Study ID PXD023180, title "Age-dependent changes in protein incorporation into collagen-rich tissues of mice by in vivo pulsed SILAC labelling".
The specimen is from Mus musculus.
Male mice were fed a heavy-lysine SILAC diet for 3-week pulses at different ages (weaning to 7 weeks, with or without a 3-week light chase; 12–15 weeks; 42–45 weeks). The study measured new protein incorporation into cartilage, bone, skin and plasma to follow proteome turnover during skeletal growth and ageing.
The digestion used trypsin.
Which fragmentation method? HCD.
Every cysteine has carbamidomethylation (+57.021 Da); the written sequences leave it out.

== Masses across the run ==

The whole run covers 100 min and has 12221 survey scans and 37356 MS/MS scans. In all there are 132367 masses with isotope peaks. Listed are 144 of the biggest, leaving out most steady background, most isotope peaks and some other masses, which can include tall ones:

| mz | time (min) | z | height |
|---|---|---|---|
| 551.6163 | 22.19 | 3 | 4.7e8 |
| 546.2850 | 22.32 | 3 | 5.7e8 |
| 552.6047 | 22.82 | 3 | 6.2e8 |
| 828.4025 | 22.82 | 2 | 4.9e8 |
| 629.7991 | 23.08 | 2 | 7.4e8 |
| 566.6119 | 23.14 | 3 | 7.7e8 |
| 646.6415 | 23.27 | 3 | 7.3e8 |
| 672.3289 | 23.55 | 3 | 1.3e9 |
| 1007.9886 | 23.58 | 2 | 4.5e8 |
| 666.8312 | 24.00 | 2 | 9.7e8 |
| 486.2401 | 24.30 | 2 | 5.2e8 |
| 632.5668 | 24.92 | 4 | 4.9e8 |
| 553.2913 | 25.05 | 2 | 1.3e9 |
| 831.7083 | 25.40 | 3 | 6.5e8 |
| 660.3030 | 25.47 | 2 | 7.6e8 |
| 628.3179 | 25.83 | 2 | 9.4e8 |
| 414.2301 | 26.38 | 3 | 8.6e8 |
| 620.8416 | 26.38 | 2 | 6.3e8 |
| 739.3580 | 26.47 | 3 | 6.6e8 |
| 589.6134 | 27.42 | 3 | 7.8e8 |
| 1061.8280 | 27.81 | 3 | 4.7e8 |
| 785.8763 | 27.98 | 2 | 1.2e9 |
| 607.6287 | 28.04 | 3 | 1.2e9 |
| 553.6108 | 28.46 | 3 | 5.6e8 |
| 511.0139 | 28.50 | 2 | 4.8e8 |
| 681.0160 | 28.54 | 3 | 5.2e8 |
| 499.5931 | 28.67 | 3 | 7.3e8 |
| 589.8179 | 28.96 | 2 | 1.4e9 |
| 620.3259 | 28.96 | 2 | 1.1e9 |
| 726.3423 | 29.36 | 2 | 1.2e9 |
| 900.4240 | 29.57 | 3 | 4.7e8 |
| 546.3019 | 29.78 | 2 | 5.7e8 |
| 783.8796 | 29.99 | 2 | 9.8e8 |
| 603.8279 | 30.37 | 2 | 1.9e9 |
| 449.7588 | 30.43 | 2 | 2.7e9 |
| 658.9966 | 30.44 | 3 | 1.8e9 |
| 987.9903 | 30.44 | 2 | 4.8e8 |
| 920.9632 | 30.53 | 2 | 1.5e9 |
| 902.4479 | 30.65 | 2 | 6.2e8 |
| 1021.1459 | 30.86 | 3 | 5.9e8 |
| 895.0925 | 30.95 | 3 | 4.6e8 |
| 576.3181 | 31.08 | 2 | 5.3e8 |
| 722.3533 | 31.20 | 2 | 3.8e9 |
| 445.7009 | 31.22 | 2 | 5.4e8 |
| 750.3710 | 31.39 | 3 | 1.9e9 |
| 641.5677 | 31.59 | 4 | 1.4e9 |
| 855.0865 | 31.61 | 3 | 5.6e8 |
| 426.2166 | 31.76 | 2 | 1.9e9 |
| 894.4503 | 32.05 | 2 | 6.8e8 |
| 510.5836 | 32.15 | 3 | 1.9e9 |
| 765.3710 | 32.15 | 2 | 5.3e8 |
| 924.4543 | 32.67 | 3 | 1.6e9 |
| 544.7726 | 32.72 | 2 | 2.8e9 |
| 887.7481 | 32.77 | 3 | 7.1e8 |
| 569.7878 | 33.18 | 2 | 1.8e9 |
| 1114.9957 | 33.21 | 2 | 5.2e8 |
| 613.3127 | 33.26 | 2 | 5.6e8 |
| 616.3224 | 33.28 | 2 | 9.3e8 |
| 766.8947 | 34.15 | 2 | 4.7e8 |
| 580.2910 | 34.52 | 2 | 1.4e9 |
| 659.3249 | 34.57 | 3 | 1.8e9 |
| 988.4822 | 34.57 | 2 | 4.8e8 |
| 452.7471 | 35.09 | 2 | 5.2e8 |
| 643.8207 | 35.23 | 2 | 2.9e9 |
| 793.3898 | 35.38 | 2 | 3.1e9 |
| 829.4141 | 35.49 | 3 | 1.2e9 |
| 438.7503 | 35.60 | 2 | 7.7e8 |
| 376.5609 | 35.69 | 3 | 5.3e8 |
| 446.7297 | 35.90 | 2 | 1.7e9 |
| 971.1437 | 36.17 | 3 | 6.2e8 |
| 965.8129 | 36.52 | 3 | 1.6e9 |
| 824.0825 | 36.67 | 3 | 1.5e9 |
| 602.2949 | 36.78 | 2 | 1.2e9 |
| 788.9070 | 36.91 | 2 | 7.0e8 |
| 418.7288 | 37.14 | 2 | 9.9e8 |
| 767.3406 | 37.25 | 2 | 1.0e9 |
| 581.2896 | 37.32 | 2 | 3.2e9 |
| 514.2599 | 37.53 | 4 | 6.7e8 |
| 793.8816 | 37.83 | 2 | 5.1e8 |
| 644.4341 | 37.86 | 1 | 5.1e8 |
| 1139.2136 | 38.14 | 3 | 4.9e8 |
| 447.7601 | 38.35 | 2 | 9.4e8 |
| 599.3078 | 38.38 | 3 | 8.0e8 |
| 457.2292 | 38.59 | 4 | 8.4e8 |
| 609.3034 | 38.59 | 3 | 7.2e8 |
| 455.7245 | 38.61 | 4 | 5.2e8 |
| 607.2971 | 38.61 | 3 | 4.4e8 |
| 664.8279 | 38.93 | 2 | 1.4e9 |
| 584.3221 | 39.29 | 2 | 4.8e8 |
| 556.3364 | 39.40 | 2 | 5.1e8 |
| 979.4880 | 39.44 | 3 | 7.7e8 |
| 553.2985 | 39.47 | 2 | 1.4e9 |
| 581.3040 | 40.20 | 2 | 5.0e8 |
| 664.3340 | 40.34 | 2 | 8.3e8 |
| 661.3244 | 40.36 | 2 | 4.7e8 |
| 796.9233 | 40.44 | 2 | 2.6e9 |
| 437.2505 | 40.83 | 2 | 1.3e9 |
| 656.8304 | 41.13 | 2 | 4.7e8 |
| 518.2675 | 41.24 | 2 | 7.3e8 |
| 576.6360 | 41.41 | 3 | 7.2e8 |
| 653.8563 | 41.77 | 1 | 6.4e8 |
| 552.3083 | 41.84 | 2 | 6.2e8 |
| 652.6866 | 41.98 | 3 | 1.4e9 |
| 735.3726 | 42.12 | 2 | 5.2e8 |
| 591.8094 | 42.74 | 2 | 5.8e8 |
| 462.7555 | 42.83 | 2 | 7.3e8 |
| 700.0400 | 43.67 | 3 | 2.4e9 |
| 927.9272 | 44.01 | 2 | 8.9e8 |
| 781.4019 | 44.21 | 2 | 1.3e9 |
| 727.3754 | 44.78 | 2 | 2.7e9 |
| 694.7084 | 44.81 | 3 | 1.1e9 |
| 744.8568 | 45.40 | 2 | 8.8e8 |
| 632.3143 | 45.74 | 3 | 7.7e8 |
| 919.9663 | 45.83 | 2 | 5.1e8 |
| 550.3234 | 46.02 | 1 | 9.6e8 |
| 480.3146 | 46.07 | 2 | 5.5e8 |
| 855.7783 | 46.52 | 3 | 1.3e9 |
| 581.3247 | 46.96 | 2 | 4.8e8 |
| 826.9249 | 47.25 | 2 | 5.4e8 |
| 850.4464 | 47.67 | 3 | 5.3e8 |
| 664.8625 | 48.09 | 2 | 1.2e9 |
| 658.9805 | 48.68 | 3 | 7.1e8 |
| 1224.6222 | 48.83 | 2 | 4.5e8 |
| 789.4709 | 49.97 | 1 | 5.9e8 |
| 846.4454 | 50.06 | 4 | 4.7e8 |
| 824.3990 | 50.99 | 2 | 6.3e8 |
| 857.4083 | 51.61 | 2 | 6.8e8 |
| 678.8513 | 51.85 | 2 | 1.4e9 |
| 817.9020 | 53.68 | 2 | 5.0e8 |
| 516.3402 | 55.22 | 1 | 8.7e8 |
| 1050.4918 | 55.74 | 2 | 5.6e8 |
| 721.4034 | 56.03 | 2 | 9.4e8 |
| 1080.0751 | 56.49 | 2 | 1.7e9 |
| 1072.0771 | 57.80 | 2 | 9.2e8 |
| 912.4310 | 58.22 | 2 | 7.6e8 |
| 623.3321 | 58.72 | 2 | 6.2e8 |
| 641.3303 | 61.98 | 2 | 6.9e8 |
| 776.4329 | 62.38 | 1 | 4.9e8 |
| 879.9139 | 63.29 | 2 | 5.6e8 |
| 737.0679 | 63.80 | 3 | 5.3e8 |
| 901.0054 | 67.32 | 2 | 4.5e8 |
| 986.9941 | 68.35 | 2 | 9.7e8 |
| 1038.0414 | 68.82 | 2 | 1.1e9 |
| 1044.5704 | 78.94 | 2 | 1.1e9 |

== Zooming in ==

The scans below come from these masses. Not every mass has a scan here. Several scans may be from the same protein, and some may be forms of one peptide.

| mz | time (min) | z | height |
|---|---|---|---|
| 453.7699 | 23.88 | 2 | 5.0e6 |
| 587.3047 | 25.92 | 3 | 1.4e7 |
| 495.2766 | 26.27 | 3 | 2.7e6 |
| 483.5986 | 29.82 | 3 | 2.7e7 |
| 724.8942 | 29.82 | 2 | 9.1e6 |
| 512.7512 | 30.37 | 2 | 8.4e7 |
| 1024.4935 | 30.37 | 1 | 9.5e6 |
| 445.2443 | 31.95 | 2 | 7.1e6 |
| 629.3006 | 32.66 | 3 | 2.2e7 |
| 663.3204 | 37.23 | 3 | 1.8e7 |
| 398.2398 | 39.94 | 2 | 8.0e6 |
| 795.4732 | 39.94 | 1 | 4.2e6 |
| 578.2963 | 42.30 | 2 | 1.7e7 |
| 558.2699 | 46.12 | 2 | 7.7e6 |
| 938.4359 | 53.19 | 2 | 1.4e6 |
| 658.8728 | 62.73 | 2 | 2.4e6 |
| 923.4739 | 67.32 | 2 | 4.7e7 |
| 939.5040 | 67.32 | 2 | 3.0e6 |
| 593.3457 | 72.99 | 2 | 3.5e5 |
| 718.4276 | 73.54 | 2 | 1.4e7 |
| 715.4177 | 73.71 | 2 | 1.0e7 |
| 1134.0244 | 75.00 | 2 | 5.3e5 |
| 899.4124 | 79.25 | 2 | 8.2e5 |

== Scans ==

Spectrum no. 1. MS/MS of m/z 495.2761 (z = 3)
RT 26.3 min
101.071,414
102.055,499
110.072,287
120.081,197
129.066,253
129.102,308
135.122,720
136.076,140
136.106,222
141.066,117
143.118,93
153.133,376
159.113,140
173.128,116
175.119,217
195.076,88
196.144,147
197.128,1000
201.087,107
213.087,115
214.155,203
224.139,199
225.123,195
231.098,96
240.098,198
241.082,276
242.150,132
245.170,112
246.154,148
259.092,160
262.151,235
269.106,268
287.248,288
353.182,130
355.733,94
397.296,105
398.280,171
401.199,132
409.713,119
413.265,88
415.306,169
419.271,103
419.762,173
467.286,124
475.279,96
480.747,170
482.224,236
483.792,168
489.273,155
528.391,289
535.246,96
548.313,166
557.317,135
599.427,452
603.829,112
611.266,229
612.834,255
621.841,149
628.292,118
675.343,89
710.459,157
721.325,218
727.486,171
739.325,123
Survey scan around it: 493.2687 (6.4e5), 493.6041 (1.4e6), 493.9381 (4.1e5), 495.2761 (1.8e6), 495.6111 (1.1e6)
Rank 1: QLEEEQQALQK(+6)K(+6) [0.99]
Protein: Tropomyosin beta chain (Tpm2, P58774)
Annotated peaks: 101.071 [a1], 102.055 [imm E], 135.122 [y1-H2O], 136.106 [y1-NH3], 153.133 [y1], 214.155 [a2], 224.139 [b2-H2O], 225.123 [b2-NH3], 231.098 [EE-CO internal], 241.082 [EE-H2O internal], 242.150 [b2], 259.092 [EE internal], 287.248 [y2], 353.182 [b3-H2O], 355.733 [y6-NH3^2+], 397.296 [y3-H2O], 398.280 [y3-NH3], 415.306 [y3], 419.762 [y7-NH3^2+], 482.224 [b4-H2O], 483.792 [y8-H2O^2+], 489.273 [prec-H2O^3+], 528.391 [y4], 548.313 [y9-H2O^2+], 557.317 [y9^2+], 599.427 [y5], 611.266 [b5-H2O], 612.834 [y10-H2O^2+], 621.841 [y10^2+], 710.459 [y6-NH3], 727.486 [y6], 739.325 [b6-H2O]

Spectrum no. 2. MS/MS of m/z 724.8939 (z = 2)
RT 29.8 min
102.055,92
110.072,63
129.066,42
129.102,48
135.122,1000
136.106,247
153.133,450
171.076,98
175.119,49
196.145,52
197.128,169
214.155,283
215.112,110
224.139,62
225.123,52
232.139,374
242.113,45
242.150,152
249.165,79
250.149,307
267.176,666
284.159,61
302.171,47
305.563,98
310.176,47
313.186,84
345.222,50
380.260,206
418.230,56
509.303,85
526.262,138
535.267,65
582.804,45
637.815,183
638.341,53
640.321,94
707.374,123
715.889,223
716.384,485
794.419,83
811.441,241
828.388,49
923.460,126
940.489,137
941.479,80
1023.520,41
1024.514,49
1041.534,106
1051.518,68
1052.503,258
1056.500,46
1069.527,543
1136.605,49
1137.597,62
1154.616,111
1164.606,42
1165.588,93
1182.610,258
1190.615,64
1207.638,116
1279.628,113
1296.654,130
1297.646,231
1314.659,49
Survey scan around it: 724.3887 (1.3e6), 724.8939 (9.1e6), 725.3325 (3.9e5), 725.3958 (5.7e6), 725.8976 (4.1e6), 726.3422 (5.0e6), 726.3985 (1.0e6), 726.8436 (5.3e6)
Rank 1: TR(+6)SLISM(ox)EEINK(+6) [0.85]
Protein: Translin-associated protein X (Tsnax, Q9QZE7)
Annotated peaks: 102.055 [imm E], 135.122 [y1-H2O], 136.106 [y1-NH3], 153.133 [y1], 249.165 [y2-H2O], 250.149 [y2-NH3], 267.176 [y2], 380.260 [y3], 509.303 [y4], 526.262 [b9-H2O^2+], 535.267 [b9^2+], 582.804 [b10-H2O^2+], 638.341 [y5], 640.321 [b11-NH3^2+], 715.889 [prec-H2O^2+], 716.384 [prec-NH3^2+], 794.419 [b7-NH3], 811.441 [b7], 923.460 [b8-NH3], 940.489 [b8], 1041.534 [a9], 1051.518 [b9-H2O], 1052.503 [b9-NH3], 1069.527 [b9], 1154.616 [a10], 1164.606 [b10-H2O], 1165.588 [b10-NH3], 1182.610 [b10], 1279.628 [b11-NH3], 1296.654 [b11]

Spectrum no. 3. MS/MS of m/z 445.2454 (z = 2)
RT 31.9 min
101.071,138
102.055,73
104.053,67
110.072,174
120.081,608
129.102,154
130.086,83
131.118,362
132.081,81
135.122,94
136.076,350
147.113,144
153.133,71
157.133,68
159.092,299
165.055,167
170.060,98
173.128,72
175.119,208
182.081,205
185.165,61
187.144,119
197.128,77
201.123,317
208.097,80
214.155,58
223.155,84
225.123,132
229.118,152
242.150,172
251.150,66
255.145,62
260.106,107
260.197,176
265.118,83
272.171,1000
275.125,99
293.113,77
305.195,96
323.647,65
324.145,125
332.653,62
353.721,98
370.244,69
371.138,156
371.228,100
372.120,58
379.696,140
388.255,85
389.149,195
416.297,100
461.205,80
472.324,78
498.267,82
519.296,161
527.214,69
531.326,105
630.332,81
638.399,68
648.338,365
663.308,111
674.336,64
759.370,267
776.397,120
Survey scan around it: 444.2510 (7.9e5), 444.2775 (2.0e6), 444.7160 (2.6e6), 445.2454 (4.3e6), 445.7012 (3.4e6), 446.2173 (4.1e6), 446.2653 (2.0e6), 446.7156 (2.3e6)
Rank 1: LQEMQLK [0.99]
Protein: Tropomyosin beta chain (Tpm2, P58774)
Annotated peaks: 101.071 [imm Q], 102.055 [imm E], 104.053 [imm M], 129.102 [y1-H2O], 130.086 [y1-NH3], 147.113 [y1], 214.155 [a2], 225.123 [b2-NH3], 242.150 [b2], 260.197 [y2], 370.244 [y3-H2O], 371.138 [QEM-H2O internal], 371.228 [y3-NH3], 379.696 [y6-H2O^2+], 388.255 [y3], 389.149 [QEM internal], 519.296 [y4], 630.332 [y5-H2O], 648.338 [y5], 759.370 [y6-NH3], 776.397 [y6]

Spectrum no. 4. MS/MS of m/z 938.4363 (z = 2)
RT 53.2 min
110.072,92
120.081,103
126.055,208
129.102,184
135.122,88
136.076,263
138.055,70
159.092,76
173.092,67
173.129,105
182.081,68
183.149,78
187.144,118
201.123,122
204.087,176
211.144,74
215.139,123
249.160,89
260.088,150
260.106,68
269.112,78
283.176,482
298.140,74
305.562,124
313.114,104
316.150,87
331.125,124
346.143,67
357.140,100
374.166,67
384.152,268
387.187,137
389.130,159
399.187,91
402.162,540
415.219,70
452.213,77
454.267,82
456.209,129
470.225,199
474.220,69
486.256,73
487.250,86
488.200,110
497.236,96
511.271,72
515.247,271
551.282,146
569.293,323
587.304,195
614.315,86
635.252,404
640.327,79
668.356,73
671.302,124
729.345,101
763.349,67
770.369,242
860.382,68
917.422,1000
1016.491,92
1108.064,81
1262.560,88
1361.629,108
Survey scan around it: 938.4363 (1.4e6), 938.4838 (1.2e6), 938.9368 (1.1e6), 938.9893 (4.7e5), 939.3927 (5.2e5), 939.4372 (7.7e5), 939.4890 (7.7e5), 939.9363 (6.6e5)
Rank 1: SGDAAIVDMVPGKPMCVE [0.99]
Protein: Elongation factor 1-alpha 1 (Eef1a1, P10126)
Annotated peaks: 260.088 [b3], 283.176 [PGK internal], 313.114 [b4-H2O], 331.125 [b4], 346.143 [VDM internal], 374.166 [a5], 384.152 [b5-H2O], 389.130 [PMC internal], 402.162 [b5], 487.250 [a6], 488.200 [PMCV internal], 497.236 [b6-H2O], 511.271 [PGKPM internal], 515.247 [b6], 614.315 [b7], 635.252 [y5], 671.302 [PGKPMC internal], 729.345 [b8], 763.349 [y6], 860.382 [b9], 917.422 [y8], 1016.491 [y9], 1262.560 [y11], 1361.629 [y12]

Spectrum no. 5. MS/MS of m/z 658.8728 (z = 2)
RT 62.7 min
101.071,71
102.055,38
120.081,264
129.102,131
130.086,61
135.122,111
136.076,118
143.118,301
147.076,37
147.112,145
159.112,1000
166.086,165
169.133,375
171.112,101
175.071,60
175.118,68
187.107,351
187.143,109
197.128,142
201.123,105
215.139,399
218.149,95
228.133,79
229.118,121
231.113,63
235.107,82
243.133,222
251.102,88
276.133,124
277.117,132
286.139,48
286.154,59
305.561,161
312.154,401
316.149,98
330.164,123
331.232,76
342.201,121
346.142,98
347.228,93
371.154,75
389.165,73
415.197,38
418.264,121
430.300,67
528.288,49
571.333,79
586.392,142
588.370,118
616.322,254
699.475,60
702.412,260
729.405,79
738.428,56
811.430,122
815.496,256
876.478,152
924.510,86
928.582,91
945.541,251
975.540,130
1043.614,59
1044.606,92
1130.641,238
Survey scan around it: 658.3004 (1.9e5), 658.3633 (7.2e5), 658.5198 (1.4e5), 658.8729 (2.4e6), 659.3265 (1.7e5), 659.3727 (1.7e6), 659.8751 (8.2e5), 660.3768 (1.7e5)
Rank 1: SVSDLINGIASLK [0.99]
Protein: Leukocyte surface antigen CD47 (Cd47, Q61735)
Annotated peaks: 129.102 [y1-H2O], 130.086 [y1-NH3], 147.112 [y1], 159.112 [a2], 187.107 [b2], 316.149 [SDL internal], 342.201 [DLI internal], 347.228 [y3], 371.154 [b4-H2O], 389.165 [b4], 418.264 [y4], 588.370 [y6], 702.412 [y7], 815.496 [y8], 928.582 [y9], 1043.614 [y10], 1130.641 [y11]

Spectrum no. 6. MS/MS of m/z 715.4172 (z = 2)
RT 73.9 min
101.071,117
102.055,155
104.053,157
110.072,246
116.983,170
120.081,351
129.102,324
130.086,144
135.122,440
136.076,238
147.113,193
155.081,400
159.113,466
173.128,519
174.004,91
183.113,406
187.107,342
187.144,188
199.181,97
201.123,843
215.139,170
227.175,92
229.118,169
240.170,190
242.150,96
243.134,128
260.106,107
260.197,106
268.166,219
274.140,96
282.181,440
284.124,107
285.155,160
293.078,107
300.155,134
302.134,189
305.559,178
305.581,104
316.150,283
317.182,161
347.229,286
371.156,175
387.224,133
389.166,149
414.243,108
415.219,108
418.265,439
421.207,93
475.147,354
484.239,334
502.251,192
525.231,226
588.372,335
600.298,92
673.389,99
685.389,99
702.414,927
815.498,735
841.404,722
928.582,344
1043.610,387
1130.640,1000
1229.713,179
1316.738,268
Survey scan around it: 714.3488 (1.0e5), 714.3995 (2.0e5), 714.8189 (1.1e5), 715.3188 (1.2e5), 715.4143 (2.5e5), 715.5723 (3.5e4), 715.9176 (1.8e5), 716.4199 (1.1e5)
Relative to scan 5, this peptide measures about 113.09 Da heavier. Recurring here: that scan's y3, y4, y6, y7, y8, y9, y10 and y11. Shifted by that mass: that scan's b4 to 502.251 (b5 here).
Rank 1: ISVSDLINGIASLK [0.99]
Protein: Leukocyte surface antigen CD47 (Cd47, Q61735)
Annotated peaks: 129.102 [y1-H2O], 130.086 [y1-NH3], 147.113 [y1], 159.113 [SV-CO internal], 173.128 [a2], 183.113 [b2-H2O], 187.107 [SV internal], 199.181 [LI-CO internal], 201.123 [b2], 227.175 [LI internal], 229.118 [DL internal], 242.150 [GIA internal], 260.197 [y2], 274.140 [SVS internal], 282.181 [b3-H2O], 284.124 [VSD-H2O internal], 285.155 [ING internal], 302.134 [VSD internal], 316.150 [SDL internal], 347.229 [y3], 387.224 [b4], 389.166 [SVSD internal], 415.219 [VSDL internal], 418.265 [y4], 484.239 [b5-H2O], 502.251 [b5], 588.372 [y6], 685.389 [y7-NH3], 702.414 [y7], 815.498 [y8], 928.582 [y9], 1043.610 [y10], 1130.640 [y11], 1229.713 [y12], 1316.738 [y13]

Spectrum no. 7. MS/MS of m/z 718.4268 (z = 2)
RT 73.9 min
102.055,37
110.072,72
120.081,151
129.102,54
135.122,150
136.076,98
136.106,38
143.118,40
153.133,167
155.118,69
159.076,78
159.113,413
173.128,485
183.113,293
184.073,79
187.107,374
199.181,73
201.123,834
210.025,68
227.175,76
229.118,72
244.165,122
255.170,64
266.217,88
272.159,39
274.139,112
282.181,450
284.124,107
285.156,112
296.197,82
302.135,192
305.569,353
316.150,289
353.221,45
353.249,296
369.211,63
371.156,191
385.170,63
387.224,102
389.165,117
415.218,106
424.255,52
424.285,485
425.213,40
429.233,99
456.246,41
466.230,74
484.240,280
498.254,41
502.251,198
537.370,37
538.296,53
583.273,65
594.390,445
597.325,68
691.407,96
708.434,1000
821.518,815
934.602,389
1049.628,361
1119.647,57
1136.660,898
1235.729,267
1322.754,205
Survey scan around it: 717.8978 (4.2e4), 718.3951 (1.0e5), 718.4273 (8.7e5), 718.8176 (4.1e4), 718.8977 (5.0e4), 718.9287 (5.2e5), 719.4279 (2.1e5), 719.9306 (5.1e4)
Against scan 6, the neutral mass is about 6.02 Da heavier. Recurring here: scan 6's b2, b4 and b5. Moved by the same mass: scan 6's y1 to 153.133, y2 to 266.217, y3 to 353.249, y4 to 424.285, y6 to 594.390.
Rank 1: ISVSDLINGIASLK(+6) [0.99]
Protein: Leukocyte surface antigen CD47 (Cd47, Q61735)
Annotated peaks: 135.122 [y1-H2O], 136.106 [y1-NH3], 153.133 [y1], 159.076 [AS internal], 159.113 [SV-CO internal], 173.128 [a2], 183.113 [b2-H2O], 187.107 [SV internal], 199.181 [LI-CO internal], 201.123 [b2], 227.175 [LI internal], 229.118 [DL internal], 266.217 [y2], 272.159 [IAS internal], 274.139 [SVS internal], 282.181 [b3-H2O], 284.124 [VSD-H2O internal], 285.156 [ING internal], 302.135 [VSD internal], 316.150 [SDL internal], 353.249 [y3], 369.211 [b4-H2O], 387.224 [b4], 389.165 [SVSD internal], 415.218 [VSDL internal], 424.285 [y4], 429.233 [SDLI internal], 456.246 [DLIN internal], 484.240 [b5-H2O], 502.251 [b5], 537.370 [y5], 594.390 [y6], 597.325 [b6-H2O], 691.407 [y7-NH3], 708.434 [y7], 821.518 [y8], 934.602 [y9], 1049.628 [y10], 1136.660 [y11], 1235.729 [y12], 1322.754 [y13]

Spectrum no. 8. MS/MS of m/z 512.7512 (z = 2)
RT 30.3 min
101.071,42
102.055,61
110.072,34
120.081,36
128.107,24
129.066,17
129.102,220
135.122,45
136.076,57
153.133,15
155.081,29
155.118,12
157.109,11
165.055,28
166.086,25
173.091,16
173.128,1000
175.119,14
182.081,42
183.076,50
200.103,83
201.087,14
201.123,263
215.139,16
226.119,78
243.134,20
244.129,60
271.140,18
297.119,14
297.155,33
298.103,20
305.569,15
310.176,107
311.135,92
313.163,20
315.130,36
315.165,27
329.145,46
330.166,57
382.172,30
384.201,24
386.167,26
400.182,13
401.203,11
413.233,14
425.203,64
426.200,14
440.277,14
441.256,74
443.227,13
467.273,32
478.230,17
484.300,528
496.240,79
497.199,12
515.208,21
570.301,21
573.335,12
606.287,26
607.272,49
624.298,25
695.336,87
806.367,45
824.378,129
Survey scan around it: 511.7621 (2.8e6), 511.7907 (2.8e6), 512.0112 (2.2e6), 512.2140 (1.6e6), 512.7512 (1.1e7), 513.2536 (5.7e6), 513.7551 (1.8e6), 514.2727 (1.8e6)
Rank 1: SLEAQADKY [0.99]
Protein: Tropomyosin beta chain (Tpm2, P58774)
Annotated peaks: 101.071 [imm Q], 102.055 [imm E], 136.076 [imm Y], 173.091 [EA-CO internal], 173.128 [a2], 182.081 [y1], 183.076 [EA-H2O internal], 200.103 [AQ internal], 201.087 [EA internal], 201.123 [b2], 215.139 [LE-CO internal], 243.134 [LE internal], 244.129 [DK internal], 271.140 [AQA internal], 310.176 [y2], 311.135 [EAQ-H2O internal], 315.130 [QAD internal], 315.165 [ADK internal], 329.145 [EAQ internal], 330.166 [b3], 386.167 [AQAD internal], 400.182 [EAQA internal], 401.203 [b4], 425.203 [y3], 443.227 [QADK internal], 478.230 [y4-H2O], 496.240 [y4], 606.287 [y5-H2O], 607.272 [y5-NH3], 624.298 [y5], 695.336 [y6], 806.367 [y7-H2O], 824.378 [y7]

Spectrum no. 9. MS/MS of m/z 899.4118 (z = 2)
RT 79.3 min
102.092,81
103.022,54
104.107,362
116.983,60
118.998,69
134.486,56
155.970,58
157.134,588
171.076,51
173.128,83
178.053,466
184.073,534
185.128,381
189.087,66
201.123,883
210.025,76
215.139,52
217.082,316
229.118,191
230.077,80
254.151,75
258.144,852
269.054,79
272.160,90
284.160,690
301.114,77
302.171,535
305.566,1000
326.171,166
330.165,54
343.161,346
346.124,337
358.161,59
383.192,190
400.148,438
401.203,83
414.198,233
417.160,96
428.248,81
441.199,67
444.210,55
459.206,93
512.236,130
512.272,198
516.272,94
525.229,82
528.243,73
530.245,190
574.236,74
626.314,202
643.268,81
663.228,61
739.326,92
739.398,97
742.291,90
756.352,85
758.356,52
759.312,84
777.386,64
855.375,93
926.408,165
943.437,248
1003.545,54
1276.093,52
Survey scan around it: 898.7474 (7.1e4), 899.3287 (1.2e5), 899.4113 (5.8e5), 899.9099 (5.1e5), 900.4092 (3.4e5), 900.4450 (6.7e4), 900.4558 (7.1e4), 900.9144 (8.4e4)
Rank 1: AISEELDNALNDITS(ph)L [0.95]
Protein: Tropomyosin beta chain (Tpm2, P58774)
Annotated peaks: 157.134 [a2], 185.128 [b2], 201.123 [y2-H3PO4], 254.151 [b3-H2O], 272.160 [b3], 301.114 [DNA internal], 302.171 [y3-H3PO4], 330.165 [ISE internal], 343.161 [LDN internal], 346.124 [SEE internal], 358.161 [ELD internal], 383.192 [b4-H2O], 400.148 [y3], 401.203 [b4], 414.198 [LDNA internal], 444.210 [NDIT internal], 459.206 [ISEE internal], 512.236 [b5-H2O], 530.245 [b5], 758.356 [b7], 943.437 [b9]

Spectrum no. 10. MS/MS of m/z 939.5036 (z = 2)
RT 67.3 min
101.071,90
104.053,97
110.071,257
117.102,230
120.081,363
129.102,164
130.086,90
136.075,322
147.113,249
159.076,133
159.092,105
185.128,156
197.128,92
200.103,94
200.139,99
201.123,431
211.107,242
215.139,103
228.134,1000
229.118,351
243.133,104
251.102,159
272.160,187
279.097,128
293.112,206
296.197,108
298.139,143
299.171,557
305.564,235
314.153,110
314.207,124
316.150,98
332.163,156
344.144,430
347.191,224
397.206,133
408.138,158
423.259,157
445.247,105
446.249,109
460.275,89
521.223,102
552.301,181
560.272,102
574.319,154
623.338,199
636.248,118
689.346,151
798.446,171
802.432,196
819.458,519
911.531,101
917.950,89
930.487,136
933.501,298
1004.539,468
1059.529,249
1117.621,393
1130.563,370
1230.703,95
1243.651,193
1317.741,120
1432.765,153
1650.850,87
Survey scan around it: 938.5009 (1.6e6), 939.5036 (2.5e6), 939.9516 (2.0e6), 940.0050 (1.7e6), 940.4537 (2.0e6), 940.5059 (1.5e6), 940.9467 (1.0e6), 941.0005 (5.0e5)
Rank 1: VQAFDSLLANPVAEYLK [0.99]
Protein: Adenylyl cyclase-associated protein 1 (Cap1, P40124)
Annotated peaks: 101.071 [imm Q], 120.081 [imm F], 129.102 [y1-H2O], 130.086 [y1-NH3], 136.075 [imm Y], 147.113 [y1], 185.128 [LA internal], 197.128 [PV internal], 200.103 [QA internal], 200.139 [a2], 201.123 [SL internal], 211.107 [b2-NH3], 228.134 [b2], 293.112 [EY internal], 296.197 [SLL-H2O internal], 298.139 [DSL-H2O internal], 299.171 [b3], 314.207 [SLL internal], 316.150 [DSL internal], 397.206 [PVAE internal], 423.259 [y3], 552.301 [y4], 560.272 [PVAEY internal], 623.338 [y5], 802.432 [y7-NH3], 819.458 [y7], 930.487 [prec-H2O^2+], 933.501 [y8], 1004.539 [y9], 1117.621 [y10], 1230.703 [y11], 1317.741 [y12], 1432.765 [y13]

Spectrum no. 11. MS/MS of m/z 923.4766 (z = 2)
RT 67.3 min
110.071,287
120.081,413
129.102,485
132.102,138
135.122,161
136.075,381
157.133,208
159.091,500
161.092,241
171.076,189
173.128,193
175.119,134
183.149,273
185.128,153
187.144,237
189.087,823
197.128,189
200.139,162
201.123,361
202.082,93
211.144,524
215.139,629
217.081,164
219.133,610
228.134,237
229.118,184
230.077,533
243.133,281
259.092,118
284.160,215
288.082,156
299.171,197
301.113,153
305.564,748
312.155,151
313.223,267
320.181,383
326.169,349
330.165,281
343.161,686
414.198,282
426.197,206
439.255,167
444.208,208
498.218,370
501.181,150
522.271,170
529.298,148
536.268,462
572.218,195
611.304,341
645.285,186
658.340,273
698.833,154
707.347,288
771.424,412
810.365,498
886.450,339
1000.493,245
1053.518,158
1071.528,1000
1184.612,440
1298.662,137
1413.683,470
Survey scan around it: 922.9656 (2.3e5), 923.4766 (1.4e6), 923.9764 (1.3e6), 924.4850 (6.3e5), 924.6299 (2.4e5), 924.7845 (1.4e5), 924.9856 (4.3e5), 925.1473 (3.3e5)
Rank 1: KAISEELDNALNDITSL [0.99]
Protein: Tropomyosin beta chain (Tpm2, P58774)
Annotated peaks: 132.102 [y1], 200.139 [b2], 201.123 [y2-H2O], 219.133 [y2], 299.171 [NAL internal], 301.113 [DNA internal], 312.155 [ISE-H2O internal], 313.223 [b3], 320.181 [y3], 330.165 [ISE internal], 343.161 [LDN internal], 414.198 [LDNA internal], 444.208 [NDIT internal], 529.298 [b5], 536.268 [b10^2+], 658.340 [b6], 698.833 [b13-NH3^2+], 707.347 [b13^2+], 771.424 [b7], 886.450 [b8], 1000.493 [b9], 1053.518 [b10-H2O], 1071.528 [b10], 1184.612 [b11], 1298.662 [b12], 1413.683 [b13]

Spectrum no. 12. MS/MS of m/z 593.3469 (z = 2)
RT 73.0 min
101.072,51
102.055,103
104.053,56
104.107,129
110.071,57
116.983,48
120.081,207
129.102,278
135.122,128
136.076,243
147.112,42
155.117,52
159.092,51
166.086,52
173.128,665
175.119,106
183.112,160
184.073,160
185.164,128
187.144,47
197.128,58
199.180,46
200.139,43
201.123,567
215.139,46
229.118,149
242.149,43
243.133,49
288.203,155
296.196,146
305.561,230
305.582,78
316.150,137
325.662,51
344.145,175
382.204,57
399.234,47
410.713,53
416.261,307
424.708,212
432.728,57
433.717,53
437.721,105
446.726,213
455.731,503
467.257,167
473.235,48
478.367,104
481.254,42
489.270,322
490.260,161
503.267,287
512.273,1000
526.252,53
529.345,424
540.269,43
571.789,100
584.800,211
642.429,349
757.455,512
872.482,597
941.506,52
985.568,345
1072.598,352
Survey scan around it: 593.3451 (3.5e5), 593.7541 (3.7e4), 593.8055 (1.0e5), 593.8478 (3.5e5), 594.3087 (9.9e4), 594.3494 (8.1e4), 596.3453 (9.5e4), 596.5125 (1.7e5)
Rank 1: LSLDDLLQRL [0.99]
Protein: Multifunctional protein CAD (Cad, B2RQC6)
Annotated peaks: 101.072 [imm Q], 173.128 [a2], 183.112 [b2-H2O], 201.123 [b2], 229.118 [LD internal], 242.149 [LQ internal], 288.203 [y2], 296.196 [b3-H2O], 316.150 [SLD internal], 344.145 [LDD internal], 399.234 [y3-NH3], 416.261 [y3], 526.252 [b5-H2O], 529.345 [y4], 642.429 [y5], 757.455 [y6], 872.482 [y7], 985.568 [y8], 1072.598 [y9]

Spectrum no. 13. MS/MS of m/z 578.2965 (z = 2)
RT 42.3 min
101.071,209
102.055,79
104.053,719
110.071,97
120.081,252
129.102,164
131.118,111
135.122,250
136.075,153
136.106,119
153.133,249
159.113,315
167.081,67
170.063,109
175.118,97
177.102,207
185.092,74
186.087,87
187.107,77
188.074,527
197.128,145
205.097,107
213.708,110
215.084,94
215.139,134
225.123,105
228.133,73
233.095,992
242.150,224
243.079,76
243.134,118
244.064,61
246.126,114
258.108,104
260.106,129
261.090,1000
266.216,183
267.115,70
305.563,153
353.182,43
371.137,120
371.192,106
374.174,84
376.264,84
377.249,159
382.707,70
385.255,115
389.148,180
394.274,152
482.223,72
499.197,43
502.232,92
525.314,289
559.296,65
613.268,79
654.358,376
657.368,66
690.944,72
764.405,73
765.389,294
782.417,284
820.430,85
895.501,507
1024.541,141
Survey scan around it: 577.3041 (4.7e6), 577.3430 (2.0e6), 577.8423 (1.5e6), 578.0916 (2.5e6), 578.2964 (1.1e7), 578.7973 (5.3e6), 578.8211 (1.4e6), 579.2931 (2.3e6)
Rank 1: MELQEMQLK(+6) [0.99]
Protein: Tropomyosin beta chain (Tpm2, P58774)
Annotated peaks: 101.071 [imm Q], 102.055 [imm E], 104.053 [imm M], 135.122 [y1-H2O], 136.106 [y1-NH3], 153.133 [y1], 215.139 [EL-CO internal], 225.123 [EL-H2O internal], 233.095 [a2], 242.150 [LQ internal], 243.079 [b2-H2O], 243.134 [EL internal], 258.108 [QE internal], 260.106 [MQ internal], 261.090 [b2], 266.216 [y2], 353.182 [ELQ-H2O internal], 371.137 [QEM-H2O internal], 371.192 [ELQ internal], 374.174 [b3], 376.264 [y3-H2O], 377.249 [y3-NH3], 382.707 [y6-H2O^2+], 389.148 [QEM internal], 394.274 [y3], 502.232 [b4], 525.314 [y4], 613.268 [b5-H2O], 654.358 [y5], 764.405 [y6-H2O], 765.389 [y6-NH3], 782.417 [y6], 895.501 [y7], 1024.541 [y8]

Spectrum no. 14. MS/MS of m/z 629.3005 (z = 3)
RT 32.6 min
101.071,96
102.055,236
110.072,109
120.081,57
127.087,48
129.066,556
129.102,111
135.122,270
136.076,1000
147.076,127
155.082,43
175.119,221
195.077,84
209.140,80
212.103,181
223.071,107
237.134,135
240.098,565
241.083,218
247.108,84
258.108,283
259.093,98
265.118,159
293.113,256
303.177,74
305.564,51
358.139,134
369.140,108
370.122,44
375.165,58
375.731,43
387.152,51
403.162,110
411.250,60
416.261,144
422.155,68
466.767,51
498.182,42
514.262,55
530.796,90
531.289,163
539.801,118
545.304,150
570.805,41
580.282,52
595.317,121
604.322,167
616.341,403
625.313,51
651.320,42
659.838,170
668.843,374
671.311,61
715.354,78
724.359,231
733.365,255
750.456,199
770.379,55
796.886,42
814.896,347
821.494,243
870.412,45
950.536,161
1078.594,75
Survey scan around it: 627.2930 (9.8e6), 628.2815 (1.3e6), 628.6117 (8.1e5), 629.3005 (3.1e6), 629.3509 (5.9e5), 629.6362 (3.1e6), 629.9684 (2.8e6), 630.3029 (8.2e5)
Rank 1: not identified

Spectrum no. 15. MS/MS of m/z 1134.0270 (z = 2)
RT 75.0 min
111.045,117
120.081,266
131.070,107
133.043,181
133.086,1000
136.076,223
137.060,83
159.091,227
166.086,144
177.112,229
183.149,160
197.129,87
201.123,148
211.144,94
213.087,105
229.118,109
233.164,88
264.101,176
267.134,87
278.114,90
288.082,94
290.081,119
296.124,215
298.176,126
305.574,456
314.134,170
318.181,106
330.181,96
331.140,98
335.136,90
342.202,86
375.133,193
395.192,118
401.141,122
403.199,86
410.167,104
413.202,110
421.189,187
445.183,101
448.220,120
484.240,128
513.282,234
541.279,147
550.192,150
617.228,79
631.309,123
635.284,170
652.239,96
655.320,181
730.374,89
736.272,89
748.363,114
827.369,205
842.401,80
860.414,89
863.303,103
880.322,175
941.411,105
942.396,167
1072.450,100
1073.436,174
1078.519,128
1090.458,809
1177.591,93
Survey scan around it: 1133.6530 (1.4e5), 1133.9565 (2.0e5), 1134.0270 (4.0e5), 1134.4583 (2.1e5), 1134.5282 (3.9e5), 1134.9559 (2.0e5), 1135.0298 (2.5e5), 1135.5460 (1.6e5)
Rank 1: IGYNPDTVAFVPISGWNGDNM [0.90]
Protein: Elongation factor 1-alpha 1 (Eef1a1, P10126)
Annotated peaks: 120.081 [imm F], 136.076 [imm Y], 159.091 [imm W], 264.101 [y2], 296.124 [PDT-H2O internal], 298.176 [PIS internal], 314.134 [PDT internal], 318.181 [VAF internal], 331.140 [SGW internal], 335.136 [GYN internal], 401.141 [NGDN internal], 413.202 [PDTV internal], 445.183 [SGWN internal], 448.220 [b4], 484.240 [PDTVA internal], 541.279 [PISGW internal], 550.192 [y5], 631.309 [PDTVAF internal], 655.320 [PISGWN internal], 736.272 [y6], 842.401 [b8-H2O], 860.414 [b8], 863.303 [y8-NH3], 880.322 [y8], 1072.450 [y10-H2O], 1073.436 [y10-NH3], 1078.519 [b10], 1090.458 [y10], 1177.591 [b11]

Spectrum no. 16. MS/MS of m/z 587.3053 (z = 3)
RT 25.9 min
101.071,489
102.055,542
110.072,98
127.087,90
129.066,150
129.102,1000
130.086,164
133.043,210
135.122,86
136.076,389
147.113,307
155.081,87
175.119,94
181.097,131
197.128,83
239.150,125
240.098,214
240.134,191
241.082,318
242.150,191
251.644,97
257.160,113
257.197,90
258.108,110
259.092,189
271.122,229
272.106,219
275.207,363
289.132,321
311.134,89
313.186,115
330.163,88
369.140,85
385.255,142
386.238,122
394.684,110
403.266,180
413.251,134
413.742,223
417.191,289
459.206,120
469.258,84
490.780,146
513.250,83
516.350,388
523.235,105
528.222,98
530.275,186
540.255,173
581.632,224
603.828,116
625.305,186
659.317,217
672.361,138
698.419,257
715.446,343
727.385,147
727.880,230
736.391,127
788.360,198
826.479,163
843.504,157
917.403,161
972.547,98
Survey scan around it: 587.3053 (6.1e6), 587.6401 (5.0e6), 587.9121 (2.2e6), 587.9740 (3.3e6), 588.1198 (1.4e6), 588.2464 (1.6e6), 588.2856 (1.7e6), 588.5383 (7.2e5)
Rank 1: CKQLEEEQQALQKK [0.99]
Protein: Tropomyosin beta chain (Tpm2, P58774)
Annotated peaks: 101.071 [imm Q], 102.055 [imm E], 129.102 [y1-H2O], 130.086 [y1-NH3], 133.043 [a1], 147.113 [y1], 240.098 [EQ-H2O internal], 241.082 [EE-H2O internal], 242.150 [QL internal], 257.160 [KQ internal], 257.197 [y2-H2O], 258.108 [EQ internal], 259.092 [EE internal], 271.122 [b2-H2O], 272.106 [b2-NH3], 275.207 [y2], 289.132 [b2], 313.186 [QAL internal], 330.163 [b5^2+], 385.255 [y3-H2O], 386.238 [y3-NH3], 394.684 [b6^2+], 403.266 [y3], 413.742 [y7-NH3^2+], 417.191 [b3], 459.206 [b7^2+], 513.250 [b4-NH3], 516.350 [y4], 523.235 [b8^2+], 530.275 [b4], 581.632 [prec-NH3^3+], 659.317 [b5], 672.361 [y11^2+], 698.419 [y6-NH3], 715.446 [y6], 727.385 [y12-H2O^2+], 727.880 [y12-NH3^2+], 736.391 [y12^2+], 788.360 [b6], 826.479 [y7-NH3], 843.504 [y7], 917.403 [b7], 972.547 [y8]

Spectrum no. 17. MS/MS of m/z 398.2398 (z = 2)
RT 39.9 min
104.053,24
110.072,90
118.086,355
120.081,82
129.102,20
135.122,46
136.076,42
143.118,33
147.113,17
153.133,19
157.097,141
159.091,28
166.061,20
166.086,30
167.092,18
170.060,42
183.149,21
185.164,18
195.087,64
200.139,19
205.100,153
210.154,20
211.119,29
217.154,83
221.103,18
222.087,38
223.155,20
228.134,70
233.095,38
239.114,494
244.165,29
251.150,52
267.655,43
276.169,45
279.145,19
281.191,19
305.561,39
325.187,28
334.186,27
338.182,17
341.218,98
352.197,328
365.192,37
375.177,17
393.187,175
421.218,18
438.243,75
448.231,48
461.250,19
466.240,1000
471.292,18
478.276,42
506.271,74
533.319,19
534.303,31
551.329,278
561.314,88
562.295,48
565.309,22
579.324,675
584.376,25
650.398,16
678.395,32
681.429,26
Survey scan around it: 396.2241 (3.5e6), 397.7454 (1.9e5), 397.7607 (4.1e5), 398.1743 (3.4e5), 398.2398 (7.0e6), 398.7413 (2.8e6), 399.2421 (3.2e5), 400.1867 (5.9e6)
Rank 1: THINIVV [0.95]
Protein: Elongation factor 1-alpha 1 (Eef1a1, P10126) (or a close relative)
Annotated peaks: 110.072 [imm H], 118.086 [y1], 200.139 [IN-CO internal], 211.119 [a2], 217.154 [y2], 221.103 [b2-H2O], 223.155 [HI-CO internal], 228.134 [IN internal], 239.114 [b2], 251.150 [HI internal], 334.186 [b3-H2O], 341.218 [INI internal], 352.197 [b3], 365.192 [HIN internal], 438.243 [a4], 448.231 [b4-H2O], 466.240 [b4], 478.276 [HINI internal], 551.329 [a5], 561.314 [b5-H2O], 562.295 [b5-NH3], 579.324 [b5], 650.398 [a6], 678.395 [b6]

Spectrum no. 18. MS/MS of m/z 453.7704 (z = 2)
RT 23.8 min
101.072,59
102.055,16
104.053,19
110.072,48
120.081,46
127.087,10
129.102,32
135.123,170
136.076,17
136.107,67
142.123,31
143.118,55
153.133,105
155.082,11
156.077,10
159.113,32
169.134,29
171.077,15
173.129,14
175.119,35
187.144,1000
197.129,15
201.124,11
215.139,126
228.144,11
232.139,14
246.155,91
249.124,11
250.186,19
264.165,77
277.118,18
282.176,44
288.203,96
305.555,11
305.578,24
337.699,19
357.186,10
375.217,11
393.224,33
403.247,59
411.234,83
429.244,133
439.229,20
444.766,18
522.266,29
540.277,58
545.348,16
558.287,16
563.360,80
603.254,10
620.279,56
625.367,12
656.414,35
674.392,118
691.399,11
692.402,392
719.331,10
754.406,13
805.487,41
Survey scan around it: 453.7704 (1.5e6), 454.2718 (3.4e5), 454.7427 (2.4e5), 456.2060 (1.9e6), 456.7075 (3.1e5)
Rank 1: TIEK(+6)FEK(+6) [0.99]
Protein: Elongation factor 1-alpha 1 (Eef1a1, P10126) (or a close relative)
Annotated peaks: 102.055 [imm E], 120.081 [imm F], 135.123 [y1-H2O], 136.107 [y1-NH3], 153.133 [y1], 187.144 [a2], 197.129 [b2-H2O], 215.139 [b2], 249.124 [FE-CO internal], 264.165 [y2-H2O], 277.118 [FE internal], 282.176 [y2], 337.699 [y5-H2O^2+], 403.247 [y6^2+], 411.234 [y3-H2O], 429.244 [y3], 444.766 [prec-H2O^2+], 540.277 [EK(+6)FE internal], 545.348 [y4-H2O], 563.360 [y4], 625.367 [b5], 674.392 [y5-H2O], 692.402 [y5], 754.406 [b6], 805.487 [y6]

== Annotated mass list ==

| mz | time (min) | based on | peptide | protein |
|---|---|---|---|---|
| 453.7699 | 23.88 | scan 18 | TIEK(+6)FEK(+6) | Eef1a1 (or a close relative) |
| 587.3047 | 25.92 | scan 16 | CKQLEEEQQALQKK | Tpm2 |
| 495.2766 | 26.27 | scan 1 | QLEEEQQALQK(+6)K(+6) | Tpm2 |
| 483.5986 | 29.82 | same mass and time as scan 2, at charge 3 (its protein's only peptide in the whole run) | TR(+6)SLISM(ox)EEINK(+6) | Tsnax (rests on one peptide) |
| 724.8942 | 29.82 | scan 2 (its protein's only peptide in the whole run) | TR(+6)SLISM(ox)EEINK(+6) | Tsnax (rests on one peptide) |
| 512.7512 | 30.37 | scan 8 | SLEAQADKY | Tpm2 |
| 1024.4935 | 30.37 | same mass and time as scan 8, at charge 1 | SLEAQADKY | Tpm2 |
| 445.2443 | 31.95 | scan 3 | LQEMQLK | Tpm2 |
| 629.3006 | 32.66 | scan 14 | no label | - |
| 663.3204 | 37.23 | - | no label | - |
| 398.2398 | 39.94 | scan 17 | THINIVV | Eef1a1 (or a close relative) |
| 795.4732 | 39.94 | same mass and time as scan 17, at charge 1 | THINIVV | Eef1a1 (or a close relative) |
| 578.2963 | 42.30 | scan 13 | MELQEMQLK(+6) | Tpm2 |
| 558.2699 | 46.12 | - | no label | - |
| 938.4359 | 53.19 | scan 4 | SGDAAIVDMVPGKPMCVE | Eef1a1 |
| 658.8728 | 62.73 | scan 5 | SVSDLINGIASLK | Cd47 |
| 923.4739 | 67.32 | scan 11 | KAISEELDNALNDITSL | Tpm2 |
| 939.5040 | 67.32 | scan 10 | VQAFDSLLANPVAEYLK | Cap1 |
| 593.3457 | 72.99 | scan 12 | LSLDDLLQRL | Cad |
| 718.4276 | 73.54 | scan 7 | ISVSDLINGIASLK(+6) | Cd47 |
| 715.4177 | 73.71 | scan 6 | ISVSDLINGIASLK | Cd47 |
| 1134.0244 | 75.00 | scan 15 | IGYNPDTVAFVPISGWNGDNM | Eef1a1 |
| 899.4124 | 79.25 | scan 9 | AISEELDNALNDITS(ph)L | Tpm2 |

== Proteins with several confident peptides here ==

- Scans 1, 3, 8, 9, 11, 13 and 16: 7 peptides of Tropomyosin beta chain (Tpm2, P58774). These scans cover residues 36-49, 141-149, 206-214 and 268-284 of its 284 residues.
- Scans 4, 15, 17 and 18: 4 peptides of Elongation factor 1-alpha 1 (Eef1a1, P10126). These scans cover residues 6-12, 38-44, 181-201 and 396-413 of its 462 residues. 2 of the peptides could also come from a close relative.
- Scans 5, 6 and 7: 2 peptides of Leukocyte surface antigen CD47 (Cd47, Q61735). These scans cover residues 86-99 of its 303 residues.